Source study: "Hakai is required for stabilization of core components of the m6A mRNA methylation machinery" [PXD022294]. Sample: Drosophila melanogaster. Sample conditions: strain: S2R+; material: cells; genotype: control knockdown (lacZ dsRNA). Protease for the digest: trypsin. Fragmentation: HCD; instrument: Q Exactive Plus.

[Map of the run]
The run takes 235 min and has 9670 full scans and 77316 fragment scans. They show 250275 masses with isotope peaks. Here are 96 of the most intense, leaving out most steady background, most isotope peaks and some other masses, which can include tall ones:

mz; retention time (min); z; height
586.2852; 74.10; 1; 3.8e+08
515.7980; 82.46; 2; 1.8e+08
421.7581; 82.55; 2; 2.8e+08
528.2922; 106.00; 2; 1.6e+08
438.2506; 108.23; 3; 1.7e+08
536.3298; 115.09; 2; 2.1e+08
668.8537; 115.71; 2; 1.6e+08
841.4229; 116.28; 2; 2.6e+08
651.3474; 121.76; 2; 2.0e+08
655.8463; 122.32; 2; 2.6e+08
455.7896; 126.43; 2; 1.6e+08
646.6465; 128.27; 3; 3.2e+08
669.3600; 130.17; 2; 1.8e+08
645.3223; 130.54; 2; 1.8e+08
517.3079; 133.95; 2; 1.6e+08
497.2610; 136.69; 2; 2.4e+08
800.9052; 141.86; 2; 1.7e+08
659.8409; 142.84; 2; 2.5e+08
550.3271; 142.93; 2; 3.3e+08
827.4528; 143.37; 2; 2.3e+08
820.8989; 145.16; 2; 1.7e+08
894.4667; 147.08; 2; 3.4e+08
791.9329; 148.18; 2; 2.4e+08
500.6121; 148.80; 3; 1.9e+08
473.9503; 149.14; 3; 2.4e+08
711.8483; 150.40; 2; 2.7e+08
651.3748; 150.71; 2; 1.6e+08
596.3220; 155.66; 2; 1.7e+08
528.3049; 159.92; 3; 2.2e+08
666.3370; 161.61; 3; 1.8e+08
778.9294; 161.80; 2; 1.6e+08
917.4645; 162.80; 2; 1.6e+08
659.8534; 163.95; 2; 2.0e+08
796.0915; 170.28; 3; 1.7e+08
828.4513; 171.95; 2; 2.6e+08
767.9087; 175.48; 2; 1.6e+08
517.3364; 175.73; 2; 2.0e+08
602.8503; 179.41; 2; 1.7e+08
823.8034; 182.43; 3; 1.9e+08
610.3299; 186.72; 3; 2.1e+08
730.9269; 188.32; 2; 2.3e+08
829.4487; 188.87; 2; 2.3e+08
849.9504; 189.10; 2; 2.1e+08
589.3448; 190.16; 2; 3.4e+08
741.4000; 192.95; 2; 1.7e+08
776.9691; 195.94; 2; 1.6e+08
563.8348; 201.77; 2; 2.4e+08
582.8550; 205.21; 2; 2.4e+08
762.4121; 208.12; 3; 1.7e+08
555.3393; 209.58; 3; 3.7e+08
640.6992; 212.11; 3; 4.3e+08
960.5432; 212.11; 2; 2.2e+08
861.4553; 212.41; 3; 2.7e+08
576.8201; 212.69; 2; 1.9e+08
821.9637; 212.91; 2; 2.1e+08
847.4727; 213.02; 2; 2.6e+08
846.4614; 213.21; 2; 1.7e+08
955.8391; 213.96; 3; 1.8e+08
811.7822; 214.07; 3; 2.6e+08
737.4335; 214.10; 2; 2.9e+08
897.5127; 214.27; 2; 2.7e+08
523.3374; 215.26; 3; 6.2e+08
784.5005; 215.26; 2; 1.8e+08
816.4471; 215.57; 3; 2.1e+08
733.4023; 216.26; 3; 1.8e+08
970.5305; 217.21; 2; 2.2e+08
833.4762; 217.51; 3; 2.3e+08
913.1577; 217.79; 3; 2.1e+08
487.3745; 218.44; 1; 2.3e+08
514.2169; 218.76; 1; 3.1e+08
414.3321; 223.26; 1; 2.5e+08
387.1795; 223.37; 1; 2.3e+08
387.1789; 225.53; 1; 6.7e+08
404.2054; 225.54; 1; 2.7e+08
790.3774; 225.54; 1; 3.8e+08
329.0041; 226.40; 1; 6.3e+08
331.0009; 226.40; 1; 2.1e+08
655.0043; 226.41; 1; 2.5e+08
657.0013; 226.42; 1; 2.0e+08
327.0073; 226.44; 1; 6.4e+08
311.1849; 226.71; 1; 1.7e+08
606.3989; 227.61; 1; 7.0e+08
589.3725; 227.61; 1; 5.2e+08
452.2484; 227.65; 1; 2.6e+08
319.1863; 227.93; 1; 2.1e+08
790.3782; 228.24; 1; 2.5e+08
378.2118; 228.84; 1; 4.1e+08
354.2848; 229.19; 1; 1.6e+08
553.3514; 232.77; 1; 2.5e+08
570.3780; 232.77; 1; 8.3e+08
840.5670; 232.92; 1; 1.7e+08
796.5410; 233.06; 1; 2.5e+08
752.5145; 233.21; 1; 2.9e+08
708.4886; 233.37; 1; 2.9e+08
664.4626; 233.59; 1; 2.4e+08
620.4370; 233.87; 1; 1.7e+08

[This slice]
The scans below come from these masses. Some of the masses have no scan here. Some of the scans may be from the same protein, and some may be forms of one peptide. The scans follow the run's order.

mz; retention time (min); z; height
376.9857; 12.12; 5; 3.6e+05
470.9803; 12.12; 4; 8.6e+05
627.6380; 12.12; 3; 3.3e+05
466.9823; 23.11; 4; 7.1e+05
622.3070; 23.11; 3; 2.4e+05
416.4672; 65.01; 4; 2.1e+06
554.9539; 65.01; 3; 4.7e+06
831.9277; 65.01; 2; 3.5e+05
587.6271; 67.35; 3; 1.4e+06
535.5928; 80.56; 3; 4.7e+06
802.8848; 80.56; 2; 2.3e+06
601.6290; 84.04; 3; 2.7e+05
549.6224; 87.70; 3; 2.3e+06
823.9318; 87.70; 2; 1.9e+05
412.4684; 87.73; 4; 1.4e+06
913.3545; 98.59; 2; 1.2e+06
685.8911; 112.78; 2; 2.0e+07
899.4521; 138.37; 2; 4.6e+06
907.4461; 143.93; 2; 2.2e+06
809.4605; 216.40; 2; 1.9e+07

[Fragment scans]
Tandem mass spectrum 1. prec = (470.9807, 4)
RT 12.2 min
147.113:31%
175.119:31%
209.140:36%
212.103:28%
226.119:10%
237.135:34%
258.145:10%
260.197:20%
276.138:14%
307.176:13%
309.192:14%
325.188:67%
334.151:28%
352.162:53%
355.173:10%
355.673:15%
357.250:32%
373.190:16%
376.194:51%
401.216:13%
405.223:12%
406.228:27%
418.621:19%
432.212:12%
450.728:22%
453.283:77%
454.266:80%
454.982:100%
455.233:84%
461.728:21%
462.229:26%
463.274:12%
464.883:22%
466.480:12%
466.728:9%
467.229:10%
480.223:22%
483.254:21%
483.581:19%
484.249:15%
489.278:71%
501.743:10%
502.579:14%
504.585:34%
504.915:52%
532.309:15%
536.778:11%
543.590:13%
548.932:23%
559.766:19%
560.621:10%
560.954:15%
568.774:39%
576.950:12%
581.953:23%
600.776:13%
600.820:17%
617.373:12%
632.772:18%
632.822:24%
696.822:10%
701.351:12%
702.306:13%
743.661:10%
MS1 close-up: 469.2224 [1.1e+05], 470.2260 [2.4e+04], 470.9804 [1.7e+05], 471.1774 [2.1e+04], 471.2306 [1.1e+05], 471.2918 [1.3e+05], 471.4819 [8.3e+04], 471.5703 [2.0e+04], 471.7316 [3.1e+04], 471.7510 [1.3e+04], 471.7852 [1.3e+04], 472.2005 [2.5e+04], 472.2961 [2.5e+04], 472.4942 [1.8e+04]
Peptide call: HVDQHKEQM(ox)DKLNSR
Confidence: 99%
Identified fragments: 175.119: y(1), 209.140: a(2), 237.135: b(2), 309.192: y(5)^2, 334.151: b(3)-H2O, 352.162: b(3), 373.190: b(6)^2, 376.194: y(3), 454.982: precursor-CH4SO^4, 455.233: precursor-CH4SO^4 M+1, 464.883: b(11)^3, 466.480: precursor-H2O^4, 466.728: precursor-NH3^4, 480.223: b(4), 489.278: y(4), 501.743: b(8)^2, 502.579: b(12)^3, 536.778: y(9)-CH4SO^2, 548.932: y(13)^3, 559.766: y(9)-H2O^2, 568.774: y(9)^2, 581.953: y(14)^3, 600.820: y(10)-CH4SO^2, 617.373: y(5), 632.772: b(10)^2, 632.822: y(10)^2, 696.822: b(11)^2, 701.351: y(11)^2

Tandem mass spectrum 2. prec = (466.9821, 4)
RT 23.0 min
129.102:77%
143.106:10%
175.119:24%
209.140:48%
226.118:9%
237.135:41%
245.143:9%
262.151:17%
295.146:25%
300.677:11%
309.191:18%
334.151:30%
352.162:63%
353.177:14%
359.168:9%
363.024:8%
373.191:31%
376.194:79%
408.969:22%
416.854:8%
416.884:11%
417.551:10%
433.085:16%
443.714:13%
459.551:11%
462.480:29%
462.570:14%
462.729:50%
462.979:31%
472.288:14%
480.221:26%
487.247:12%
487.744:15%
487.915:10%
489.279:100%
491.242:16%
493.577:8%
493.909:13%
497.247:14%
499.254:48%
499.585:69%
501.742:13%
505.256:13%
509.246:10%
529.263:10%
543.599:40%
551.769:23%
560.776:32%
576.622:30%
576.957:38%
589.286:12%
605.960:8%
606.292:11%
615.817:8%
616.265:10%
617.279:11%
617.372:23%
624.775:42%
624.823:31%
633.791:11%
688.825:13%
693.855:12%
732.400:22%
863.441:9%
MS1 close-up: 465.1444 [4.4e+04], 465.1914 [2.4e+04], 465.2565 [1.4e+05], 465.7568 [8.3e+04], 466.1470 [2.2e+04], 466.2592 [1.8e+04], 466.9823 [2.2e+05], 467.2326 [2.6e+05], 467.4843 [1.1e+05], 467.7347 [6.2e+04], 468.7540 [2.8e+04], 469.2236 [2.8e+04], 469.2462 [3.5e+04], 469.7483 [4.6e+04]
Relative to scan 1, the neutral mass is about 15.99 Da lighter. The peaks in common include that scan's b(4), b(6)^2, b(8)^2, y(1), y(3), y(4), y(5) and y(5)^2. Shifted by that mass, divided by the ion's charge: scan 1's b(10)^2 to 624.775, b(11)^2 to 688.825, b(11)^3 to 459.551, b(12)^3 to 497.247, y(9)^2 to 560.776.
Peptide call: HVDQHKEQMDKLNSR
Confidence: 99%
Identified fragments: 175.119: y(1), 209.140: a(2), 237.135: b(2), 245.143: y(4)^2, 262.151: y(2), 300.677: y(5)-NH3^2, 309.191: y(5)^2, 334.151: b(3)-H2O, 352.162: b(3), 359.168: y(3)-NH3, 373.191: b(6)^2, 376.194: y(3), 416.854: b(10)^3, 416.884: y(10)^3, 459.551: b(11)^3, 462.480: precursor-H2O^4, 462.570: y(11)^3, 462.729: precursor-NH3^4, 462.979: precursor-NH3^4 M+1, 480.221: b(4), 487.247: y(8)-H2O^2, 487.744: y(8)-NH3^2, 489.279: y(4), 497.247: b(12)^3, 501.742: b(8)^2, 505.256: y(12)^3, 509.246: int(DQHK), 543.599: y(13)^3, 551.769: y(9)-H2O^2, 560.776: y(9)^2, 576.622: y(14)^3, 576.957: y(14)^3 M+1, 589.286: a(5), 615.817: y(10)-H2O^2, 616.265: b(10)-NH3^2, 617.279: b(5), 617.372: y(5), 624.775: b(10)^2, 624.823: y(10)^2, 688.825: b(11)^2, 732.400: y(6), 863.441: y(7)

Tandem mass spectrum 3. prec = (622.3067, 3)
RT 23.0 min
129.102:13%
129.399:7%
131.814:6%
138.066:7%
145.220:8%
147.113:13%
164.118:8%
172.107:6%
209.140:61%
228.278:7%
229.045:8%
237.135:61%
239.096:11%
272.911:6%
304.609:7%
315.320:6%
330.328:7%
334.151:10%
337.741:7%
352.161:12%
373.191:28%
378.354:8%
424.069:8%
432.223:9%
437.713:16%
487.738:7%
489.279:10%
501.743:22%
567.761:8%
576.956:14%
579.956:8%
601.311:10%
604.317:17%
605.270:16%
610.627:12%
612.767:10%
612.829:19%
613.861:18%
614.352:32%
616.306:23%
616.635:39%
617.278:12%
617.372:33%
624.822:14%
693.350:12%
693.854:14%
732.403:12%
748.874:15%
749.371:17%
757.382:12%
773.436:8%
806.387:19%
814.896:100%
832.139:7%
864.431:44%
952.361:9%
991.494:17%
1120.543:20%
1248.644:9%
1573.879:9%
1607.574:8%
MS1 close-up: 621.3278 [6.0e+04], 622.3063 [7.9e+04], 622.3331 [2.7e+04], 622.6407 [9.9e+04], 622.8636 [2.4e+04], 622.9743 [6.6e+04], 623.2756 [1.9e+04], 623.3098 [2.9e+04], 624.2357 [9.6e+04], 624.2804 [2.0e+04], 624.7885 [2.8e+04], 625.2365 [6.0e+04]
Same neutral mass as scan 2, at another charge and at about the same time. Recurring here: scan 2's b(3), b(5), b(6)^2, b(8)^2, y(4), y(5), y(6) and y(10)^2.
Peptide call: HVDQHKEQMDKLNSR
Confidence: 99%
Identified fragments: 209.140: a(2), 237.135: b(2), 334.151: b(3)-H2O, 352.161: b(3), 373.191: b(6)^2, 432.223: y(7)^2, 437.713: b(7)^2, 487.738: y(8)-NH3^2, 489.279: y(4), 501.743: b(8)^2, 616.306: precursor-H2O^3, 616.635: precursor-NH3^3, 617.278: b(5), 617.372: y(5), 624.822: y(10)^2, 693.350: y(11)^2, 693.854: y(11)^2 M+1, 732.403: y(6), 748.874: y(12)-NH3^2, 749.371: y(12)-NH3^2 M+1, 757.382: y(12)^2, 806.387: y(13)-NH3^2, 814.896: y(13)^2, 864.431: y(14)^2, 991.494: y(8), 1120.543: y(9), 1248.644: y(10)

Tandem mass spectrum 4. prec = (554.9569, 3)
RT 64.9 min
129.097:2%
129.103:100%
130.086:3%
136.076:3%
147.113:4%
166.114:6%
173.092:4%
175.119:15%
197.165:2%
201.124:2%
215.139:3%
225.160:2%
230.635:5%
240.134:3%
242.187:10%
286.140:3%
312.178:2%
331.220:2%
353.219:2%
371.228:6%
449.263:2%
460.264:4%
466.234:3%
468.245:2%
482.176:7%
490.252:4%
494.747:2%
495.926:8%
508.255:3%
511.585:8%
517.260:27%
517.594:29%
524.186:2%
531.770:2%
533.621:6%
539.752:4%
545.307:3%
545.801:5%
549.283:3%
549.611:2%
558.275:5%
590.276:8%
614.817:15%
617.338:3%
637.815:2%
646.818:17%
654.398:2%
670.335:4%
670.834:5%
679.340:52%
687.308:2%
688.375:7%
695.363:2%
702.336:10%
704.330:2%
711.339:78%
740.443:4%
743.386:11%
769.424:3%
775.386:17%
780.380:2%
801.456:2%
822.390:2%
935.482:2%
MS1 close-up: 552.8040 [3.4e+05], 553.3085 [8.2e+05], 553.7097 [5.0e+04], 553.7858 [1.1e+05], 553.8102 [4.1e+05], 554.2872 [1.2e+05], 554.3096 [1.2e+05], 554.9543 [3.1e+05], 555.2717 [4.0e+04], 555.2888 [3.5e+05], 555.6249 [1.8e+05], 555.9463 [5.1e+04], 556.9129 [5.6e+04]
Peptide call: IKELTM(ox)NIEDERR
Confidence: 90%
Identified fragments: 166.114: y(2)^2, 175.119: y(1), 225.160: b(2)-NH3, 230.635: y(3)^2, 242.187: b(2), 331.220: y(2), 353.219: b(3)-H2O, 371.228: b(3), 460.264: y(3), 466.234: y(7)^2, 517.260: y(12)^3, 517.594: y(12)^3 M+1, 533.621: precursor-CH4SO^3, 539.752: y(8)^2, 549.283: precursor-NH3^3, 558.275: y(9)-CH4SO^2, 590.276: y(9)^2, 614.817: y(10)-CH4SO^2, 637.815: y(10)-H2O^2, 646.818: y(10)^2, 679.340: y(11)-CH4SO^2, 687.308: y(5)-NH3, 702.336: y(11)-H2O^2, 704.330: y(5), 711.339: y(11)^2, 743.386: y(12)-CH4SO^2, 775.386: y(12)^2

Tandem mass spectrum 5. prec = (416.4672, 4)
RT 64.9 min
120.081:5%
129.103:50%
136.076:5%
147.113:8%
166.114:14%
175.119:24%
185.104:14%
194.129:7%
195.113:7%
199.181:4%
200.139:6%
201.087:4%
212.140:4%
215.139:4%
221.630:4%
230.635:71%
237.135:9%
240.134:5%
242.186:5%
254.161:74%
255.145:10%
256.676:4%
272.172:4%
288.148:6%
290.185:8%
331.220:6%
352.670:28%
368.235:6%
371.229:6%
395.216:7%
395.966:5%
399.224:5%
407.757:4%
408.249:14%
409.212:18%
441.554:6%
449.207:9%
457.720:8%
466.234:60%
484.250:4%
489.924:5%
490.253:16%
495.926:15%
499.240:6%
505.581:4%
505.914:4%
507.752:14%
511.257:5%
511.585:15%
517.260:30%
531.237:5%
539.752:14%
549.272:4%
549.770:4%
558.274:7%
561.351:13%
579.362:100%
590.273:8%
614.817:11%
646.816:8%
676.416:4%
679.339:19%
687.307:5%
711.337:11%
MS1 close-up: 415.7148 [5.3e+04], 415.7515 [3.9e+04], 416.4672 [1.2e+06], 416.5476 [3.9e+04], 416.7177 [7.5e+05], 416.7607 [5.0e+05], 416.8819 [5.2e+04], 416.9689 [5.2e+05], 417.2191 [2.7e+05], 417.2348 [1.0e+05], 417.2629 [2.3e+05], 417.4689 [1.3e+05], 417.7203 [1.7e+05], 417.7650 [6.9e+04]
Same neutral mass as scan 4, at another charge and at about the same time. The peaks in common include that scan's y(2)^2, y(3)^2, y(7)^2, y(8)^2, y(9)^2, y(10)^2, y(11)^2 and y(12)^3.
Peptide call: IKELTM(ox)NIEDERR
Confidence: 99%
Identified fragments: 166.114: y(2)^2, 175.119: y(1), 221.630: y(3)-H2O^2, 230.635: y(3)^2, 242.186: b(2), 288.148: y(4)^2, 331.220: y(2), 352.670: y(5)^2, 371.229: b(3), 409.212: y(6)^2, 457.720: y(7)-NH3^2, 466.234: y(7)^2, 507.752: y(8)-CH4SO^2, 517.260: y(12)^3, 531.237: y(8)-NH3^2, 539.752: y(8)^2, 558.274: y(9)-CH4SO^2, 590.273: y(9)^2, 614.817: y(10)-CH4SO^2, 646.816: y(10)^2, 679.339: y(11)-CH4SO^2, 687.307: y(5)-NH3, 711.337: y(11)^2

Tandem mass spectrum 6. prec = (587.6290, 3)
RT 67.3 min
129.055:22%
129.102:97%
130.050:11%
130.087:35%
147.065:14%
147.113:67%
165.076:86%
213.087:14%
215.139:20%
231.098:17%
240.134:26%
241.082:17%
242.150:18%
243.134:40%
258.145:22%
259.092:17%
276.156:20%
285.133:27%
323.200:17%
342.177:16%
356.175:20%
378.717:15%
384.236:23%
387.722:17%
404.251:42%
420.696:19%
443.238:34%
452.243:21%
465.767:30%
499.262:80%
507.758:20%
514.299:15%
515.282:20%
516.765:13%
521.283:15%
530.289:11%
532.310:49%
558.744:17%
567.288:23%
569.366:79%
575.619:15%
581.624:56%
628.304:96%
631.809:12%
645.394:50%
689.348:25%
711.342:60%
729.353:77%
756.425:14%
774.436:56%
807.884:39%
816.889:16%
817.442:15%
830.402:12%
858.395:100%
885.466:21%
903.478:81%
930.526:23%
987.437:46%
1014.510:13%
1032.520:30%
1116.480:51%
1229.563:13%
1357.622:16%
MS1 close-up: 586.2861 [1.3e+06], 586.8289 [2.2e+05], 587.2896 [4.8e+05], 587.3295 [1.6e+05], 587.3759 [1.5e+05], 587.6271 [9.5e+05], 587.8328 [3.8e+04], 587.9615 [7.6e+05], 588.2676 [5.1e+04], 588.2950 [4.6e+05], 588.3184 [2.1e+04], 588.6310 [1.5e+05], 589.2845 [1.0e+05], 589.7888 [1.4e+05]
Peptide call: RNLDETEEELQKEK
Confidence: 99%
Identified fragments: 129.102: y(1)-H2O, 130.087: y(1)-NH3, 147.113: y(1), 213.087: int(ET-H2O), 215.139: int(EL-CO), 231.098: int(ET), 241.082: int(EE-H2O), 242.150: int(LQ), 243.134: int(EL), 258.145: y(2)-H2O, 259.092: int(EE), 276.156: y(2), 323.200: y(5)^2, 356.175: b(6)-H2O^2, 378.717: y(6)-H2O^2, 384.236: b(3), 387.722: y(6)^2, 404.251: y(3), 420.696: b(7)-H2O^2, 443.238: y(7)-H2O^2, 452.243: y(7)^2, 499.262: b(4), 507.758: y(8)-H2O^2, 514.299: y(4)-H2O, 515.282: y(4)-NH3, 516.765: y(8)^2, 532.310: y(4), 558.744: b(9)^2, 567.288: y(9)^2, 581.624: precursor-H2O^3, 628.304: b(5), 631.809: y(10)^2, 645.394: y(5), 711.342: b(6)-H2O, 729.353: b(6), 756.425: y(6)-H2O, 774.436: y(6), 807.884: b(13)^2, 830.402: a(7), 858.395: b(7), 885.466: y(7)-H2O, 903.478: y(7), 987.437: b(8), 1014.510: y(8)-H2O, 1032.520: y(8), 1116.480: b(9), 1229.563: b(10), 1357.622: b(11)

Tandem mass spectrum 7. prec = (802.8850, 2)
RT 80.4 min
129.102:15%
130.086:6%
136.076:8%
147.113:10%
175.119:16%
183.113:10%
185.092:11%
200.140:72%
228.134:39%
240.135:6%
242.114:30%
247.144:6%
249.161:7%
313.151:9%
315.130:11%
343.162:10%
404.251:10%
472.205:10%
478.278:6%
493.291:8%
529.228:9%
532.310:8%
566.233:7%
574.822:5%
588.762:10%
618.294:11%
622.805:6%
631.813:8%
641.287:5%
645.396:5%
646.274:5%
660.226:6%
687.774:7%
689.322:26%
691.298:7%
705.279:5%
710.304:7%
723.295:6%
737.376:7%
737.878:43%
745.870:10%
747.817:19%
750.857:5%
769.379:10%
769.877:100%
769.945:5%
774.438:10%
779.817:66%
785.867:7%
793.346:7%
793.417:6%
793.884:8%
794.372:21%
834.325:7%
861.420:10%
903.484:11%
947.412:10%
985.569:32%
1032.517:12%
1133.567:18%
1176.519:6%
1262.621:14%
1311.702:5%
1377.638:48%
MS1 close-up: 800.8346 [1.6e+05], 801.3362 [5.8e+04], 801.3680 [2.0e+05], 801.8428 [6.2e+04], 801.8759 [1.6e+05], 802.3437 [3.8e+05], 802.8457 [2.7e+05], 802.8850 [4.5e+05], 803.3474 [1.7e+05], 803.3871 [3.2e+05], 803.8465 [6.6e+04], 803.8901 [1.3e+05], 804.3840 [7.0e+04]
Against scan 6, this peptide measures about 156.11 Da lighter. Shared peaks include that scan's y(1), y(3), y(4), y(5), y(6), y(7), y(8) and y(10)^2. Moved by the same mass: that scan's b(5) to 472.205 (b(4) here).
Peptide call: NLDETEEELQKEK
Confidence: 99%
Identified fragments: 129.102: y(1)-H2O, 130.086: y(1)-NH3, 147.113: y(1), 200.140: a(2), 228.134: b(2), 343.162: b(3), 404.251: y(3), 472.205: b(4), 532.310: y(4), 622.805: y(10)-H2O^2, 631.813: y(10)^2, 645.396: y(5), 689.322: y(11)^2, 745.870: y(12)^2, 774.438: y(6), 793.884: precursor-H2O^2, 794.372: precursor-NH3^2, 903.484: y(7), 1032.517: y(8), 1133.567: y(9), 1262.621: y(10), 1377.638: y(11)

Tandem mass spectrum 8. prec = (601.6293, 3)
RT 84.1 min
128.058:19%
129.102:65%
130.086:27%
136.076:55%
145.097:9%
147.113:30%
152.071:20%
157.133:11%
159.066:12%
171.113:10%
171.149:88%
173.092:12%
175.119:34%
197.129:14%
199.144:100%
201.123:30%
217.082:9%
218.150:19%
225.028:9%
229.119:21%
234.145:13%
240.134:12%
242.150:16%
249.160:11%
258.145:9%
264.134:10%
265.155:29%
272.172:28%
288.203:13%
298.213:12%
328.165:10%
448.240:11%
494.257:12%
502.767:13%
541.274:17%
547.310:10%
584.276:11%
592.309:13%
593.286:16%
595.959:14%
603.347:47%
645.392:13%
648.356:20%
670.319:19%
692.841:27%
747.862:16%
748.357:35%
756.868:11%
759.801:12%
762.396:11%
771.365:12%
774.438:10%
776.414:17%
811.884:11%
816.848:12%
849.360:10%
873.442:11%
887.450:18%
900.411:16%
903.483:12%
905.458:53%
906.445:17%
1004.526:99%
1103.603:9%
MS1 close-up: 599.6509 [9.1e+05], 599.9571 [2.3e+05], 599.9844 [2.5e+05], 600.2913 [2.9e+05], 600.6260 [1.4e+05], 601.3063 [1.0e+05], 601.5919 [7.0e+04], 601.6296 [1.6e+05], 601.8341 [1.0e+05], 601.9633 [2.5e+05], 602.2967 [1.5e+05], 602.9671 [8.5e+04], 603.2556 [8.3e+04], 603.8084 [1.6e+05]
Peptide call: (ac)-RNLDETEEELQKEK
Confidence: 35%
Identified fragments: 129.102: y(1)-H2O, 130.086: y(1)-NH3, 147.113: y(1), 258.145: y(2)-H2O, 541.274: b(4), 595.959: precursor-NH3^3, 645.392: y(5), 670.319: b(5), 771.365: b(6), 774.438: y(6), 900.411: b(7), 903.483: y(7)

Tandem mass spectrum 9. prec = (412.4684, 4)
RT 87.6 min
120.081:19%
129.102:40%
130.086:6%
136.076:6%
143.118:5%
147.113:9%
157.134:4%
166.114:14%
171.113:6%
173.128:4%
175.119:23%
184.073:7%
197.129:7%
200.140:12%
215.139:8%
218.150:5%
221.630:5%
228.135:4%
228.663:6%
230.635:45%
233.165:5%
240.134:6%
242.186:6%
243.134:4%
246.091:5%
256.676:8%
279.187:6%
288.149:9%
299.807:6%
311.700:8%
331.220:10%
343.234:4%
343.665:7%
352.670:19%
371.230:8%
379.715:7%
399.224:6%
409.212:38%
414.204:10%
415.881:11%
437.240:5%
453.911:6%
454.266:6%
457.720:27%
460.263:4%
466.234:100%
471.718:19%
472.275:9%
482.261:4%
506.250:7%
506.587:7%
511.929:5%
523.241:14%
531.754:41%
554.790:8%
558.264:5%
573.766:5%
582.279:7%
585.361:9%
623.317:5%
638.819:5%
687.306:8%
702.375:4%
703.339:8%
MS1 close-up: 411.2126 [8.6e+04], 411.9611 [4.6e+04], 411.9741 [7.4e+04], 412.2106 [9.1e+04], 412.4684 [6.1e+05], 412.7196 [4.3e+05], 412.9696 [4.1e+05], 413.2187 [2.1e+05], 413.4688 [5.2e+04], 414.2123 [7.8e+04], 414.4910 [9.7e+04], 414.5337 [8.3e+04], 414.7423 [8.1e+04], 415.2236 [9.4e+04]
Relative to scan 5, this peptide measures about 16.00 Da lighter. Shared peaks include that scan's y(1), y(2), y(2)^2, y(3)^2, y(4)^2, y(5)^2, y(6)^2 and y(7)^2. Shifted by that mass, divided by the ion's charge: that scan's y(8)^2 to 531.754, y(9)^2 to 582.279, y(10)^2 to 638.819, y(11)^2 to 703.339, y(12)^3 to 511.929.
Peptide call: IKELTMNIEDERR
Confidence: 99%
Identified fragments: 166.114: y(2)^2, 175.119: y(1), 197.129: int(LT-H2O), 200.140: int(NI-CO), 215.139: int(LT), 221.630: y(3)-H2O^2, 228.135: int(NI), 230.635: y(3)^2, 242.186: b(2), 243.134: int(EL), 246.091: int(MN), 288.149: y(4)^2, 331.220: y(2), 343.234: a(3), 343.665: y(5)-H2O^2, 352.670: y(5)^2, 371.230: b(3), 409.212: y(6)^2, 457.720: y(7)-NH3^2, 460.263: y(3), 466.234: y(7)^2, 472.275: int(KELT), 511.929: y(12)^3, 523.241: y(8)-NH3^2, 531.754: y(8)^2, 558.264: y(4)-NH3, 573.766: y(9)-NH3^2, 582.279: y(9)^2, 585.361: b(5), 638.819: y(10)^2, 687.306: y(5)-NH3, 703.339: y(11)^2

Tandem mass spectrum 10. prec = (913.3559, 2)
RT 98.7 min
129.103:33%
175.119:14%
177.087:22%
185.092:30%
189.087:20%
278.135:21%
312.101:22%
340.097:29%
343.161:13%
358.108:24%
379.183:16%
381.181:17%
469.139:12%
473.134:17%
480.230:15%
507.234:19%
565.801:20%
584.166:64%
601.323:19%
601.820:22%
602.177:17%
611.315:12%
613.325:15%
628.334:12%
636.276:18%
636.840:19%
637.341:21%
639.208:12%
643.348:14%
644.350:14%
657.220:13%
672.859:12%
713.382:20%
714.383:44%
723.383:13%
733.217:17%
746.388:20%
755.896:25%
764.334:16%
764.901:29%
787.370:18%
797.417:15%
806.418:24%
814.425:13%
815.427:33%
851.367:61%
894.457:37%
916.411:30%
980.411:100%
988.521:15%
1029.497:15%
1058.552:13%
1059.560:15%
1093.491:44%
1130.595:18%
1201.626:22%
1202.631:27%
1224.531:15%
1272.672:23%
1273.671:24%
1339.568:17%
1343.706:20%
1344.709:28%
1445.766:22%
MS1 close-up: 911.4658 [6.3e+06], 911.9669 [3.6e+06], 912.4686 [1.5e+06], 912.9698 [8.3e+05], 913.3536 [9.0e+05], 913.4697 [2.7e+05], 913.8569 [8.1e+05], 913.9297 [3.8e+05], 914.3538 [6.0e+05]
Peptide call: EC(nem)EDMIESQEAM(ox)NR
Confidence: 99%
Identified fragments: 175.119: y(1), 340.097: b(2)-H2O, 358.108: b(2), 469.139: b(3)-H2O, 473.134: int(C(nem)ED), 507.234: y(4), 584.166: b(4)-H2O, 602.177: b(4), 636.276: y(5), 733.217: b(5), 764.334: y(6), 787.370: y(7)-CH4SO, 851.367: y(7), 916.411: y(8)-CH4SO, 980.411: y(8), 1029.497: y(9)-CH4SO, 1093.491: y(9), 1224.531: y(10), 1339.568: y(11)

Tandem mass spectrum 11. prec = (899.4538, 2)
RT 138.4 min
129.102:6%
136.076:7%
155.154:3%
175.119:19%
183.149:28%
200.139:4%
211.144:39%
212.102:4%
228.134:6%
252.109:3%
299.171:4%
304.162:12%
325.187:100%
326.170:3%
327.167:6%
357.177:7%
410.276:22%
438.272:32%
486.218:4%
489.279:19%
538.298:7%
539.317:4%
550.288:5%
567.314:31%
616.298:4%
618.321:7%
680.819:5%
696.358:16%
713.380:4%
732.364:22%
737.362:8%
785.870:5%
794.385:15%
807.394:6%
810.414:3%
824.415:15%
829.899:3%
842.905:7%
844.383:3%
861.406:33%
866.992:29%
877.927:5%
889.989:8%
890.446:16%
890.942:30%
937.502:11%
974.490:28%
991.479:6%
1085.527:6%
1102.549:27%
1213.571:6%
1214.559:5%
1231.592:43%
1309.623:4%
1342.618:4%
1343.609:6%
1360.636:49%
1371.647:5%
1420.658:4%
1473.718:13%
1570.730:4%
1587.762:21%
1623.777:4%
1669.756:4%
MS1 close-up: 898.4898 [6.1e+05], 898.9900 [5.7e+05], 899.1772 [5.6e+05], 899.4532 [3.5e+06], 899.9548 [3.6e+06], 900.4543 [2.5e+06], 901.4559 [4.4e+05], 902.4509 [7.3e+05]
Peptide call: (+26)-IANLEEQLENEGKER
Confidence: 80%
Identified fragments: 175.119: y(1), 183.149: a(2), 200.139: int(NL-CO), 211.144: b(2), 228.134: int(NL), 299.171: int(ANL), 304.162: y(2), 325.187: b(3), 357.177: int(NLE), 410.276: a(4), 438.272: b(4), 486.218: int(NLEE), 489.279: y(4), 539.317: a(5), 550.288: b(5)-NH3, 567.314: b(5), 616.298: y(10)^2, 618.321: y(5), 680.819: y(11)^2, 696.358: b(6), 732.364: y(6), 737.362: y(12)^2, 785.870: y(13)-NH3^2, 794.385: y(13)^2, 807.394: b(7)-NH3, 824.415: b(7), 829.899: y(14)^2, 844.383: y(7)-NH3, 861.406: y(7), 890.446: precursor-H2O^2, 890.942: precursor-NH3^2, 937.502: b(8), 974.490: y(8), 1085.527: y(9)-NH3, 1102.549: y(9), 1213.571: y(10)-H2O, 1214.559: y(10)-NH3, 1231.592: y(10), 1309.623: b(11), 1342.618: y(11)-H2O, 1343.609: y(11)-NH3, 1360.636: y(11), 1473.718: y(12), 1570.730: y(13)-NH3, 1587.762: y(13), 1623.777: b(14)

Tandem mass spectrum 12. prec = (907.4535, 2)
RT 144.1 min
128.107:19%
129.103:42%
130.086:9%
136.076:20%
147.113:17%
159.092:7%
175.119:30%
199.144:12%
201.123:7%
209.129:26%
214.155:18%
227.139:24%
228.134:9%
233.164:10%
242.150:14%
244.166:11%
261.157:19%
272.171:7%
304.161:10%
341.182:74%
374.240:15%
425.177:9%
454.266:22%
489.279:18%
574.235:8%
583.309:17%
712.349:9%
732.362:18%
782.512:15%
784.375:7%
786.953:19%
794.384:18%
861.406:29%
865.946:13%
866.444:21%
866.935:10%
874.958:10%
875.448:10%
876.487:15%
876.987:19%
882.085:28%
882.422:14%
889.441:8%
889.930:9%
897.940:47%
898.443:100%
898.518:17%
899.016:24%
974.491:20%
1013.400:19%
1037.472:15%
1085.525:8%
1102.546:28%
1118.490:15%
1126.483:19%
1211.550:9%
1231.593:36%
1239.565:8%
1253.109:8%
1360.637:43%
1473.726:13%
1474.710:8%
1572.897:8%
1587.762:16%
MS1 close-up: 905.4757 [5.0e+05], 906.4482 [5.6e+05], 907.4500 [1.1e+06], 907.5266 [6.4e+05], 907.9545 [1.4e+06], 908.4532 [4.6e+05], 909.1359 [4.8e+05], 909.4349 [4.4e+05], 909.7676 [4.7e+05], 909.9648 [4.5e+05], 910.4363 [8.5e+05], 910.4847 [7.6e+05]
Peptide call: (ac)-IANLEEQLENEGKER
Confidence: 85%
Identified fragments: 128.107: a(1), 175.119: y(1), 199.144: a(2), 209.129: b(2)-H2O, 214.155: int(QL-CO), 227.139: b(2), 228.134: int(NL), 242.150: int(QL), 304.161: y(2), 341.182: b(3), 454.266: b(4), 489.279: y(4), 583.309: b(5), 712.349: b(6), 732.362: y(6), 794.384: y(13)^2, 861.406: y(7), 898.443: precursor-H2O^2, 974.491: y(8), 1085.525: y(9)-NH3, 1102.546: y(9), 1231.593: y(10), 1360.637: y(11), 1473.726: y(12), 1587.762: y(13)

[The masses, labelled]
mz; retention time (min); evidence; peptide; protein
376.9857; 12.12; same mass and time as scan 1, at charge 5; HVDQHKEQM(ox)DKLNSR; zip
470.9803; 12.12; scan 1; HVDQHKEQM(ox)DKLNSR; zip
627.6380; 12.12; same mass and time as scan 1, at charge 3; HVDQHKEQM(ox)DKLNSR; zip
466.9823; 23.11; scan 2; HVDQHKEQMDKLNSR; zip
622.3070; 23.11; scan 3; HVDQHKEQMDKLNSR; zip
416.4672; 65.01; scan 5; IKELTM(ox)NIEDERR; zip
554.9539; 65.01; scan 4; IKELTM(ox)NIEDERR; zip
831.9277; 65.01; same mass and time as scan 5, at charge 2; IKELTM(ox)NIEDERR; zip
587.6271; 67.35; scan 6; RNLDETEEELQKEK; zip
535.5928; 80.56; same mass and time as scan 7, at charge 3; NLDETEEELQKEK; zip
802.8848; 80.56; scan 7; NLDETEEELQKEK; zip
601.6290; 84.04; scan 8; (ac)-RNLDETEEELQKEK (only a guess); zip, if the peptide is right
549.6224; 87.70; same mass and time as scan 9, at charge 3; IKELTMNIEDERR; zip
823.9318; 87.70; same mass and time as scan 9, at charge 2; IKELTMNIEDERR; zip
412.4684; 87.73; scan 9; IKELTMNIEDERR; zip
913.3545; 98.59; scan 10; EC(nem)EDMIESQEAM(ox)NR; zip
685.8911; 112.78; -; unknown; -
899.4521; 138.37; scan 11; (+26)-IANLEEQLENEGKER (uncertain); zip, if the peptide is right
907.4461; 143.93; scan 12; (ac)-IANLEEQLENEGKER; zip
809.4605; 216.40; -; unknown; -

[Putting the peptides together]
- Scans 1, 2, 3, 4, 5, 6, 7, 9, 10 and 12: 6 peptides of Myosin heavy chain, non-muscle (zip, Q99323). These scans cover residues 1907-1921, 1935-1962, 1968-1981 and 1990-2003 of its 2057 residues. Scans 8 and 11 may belong here too.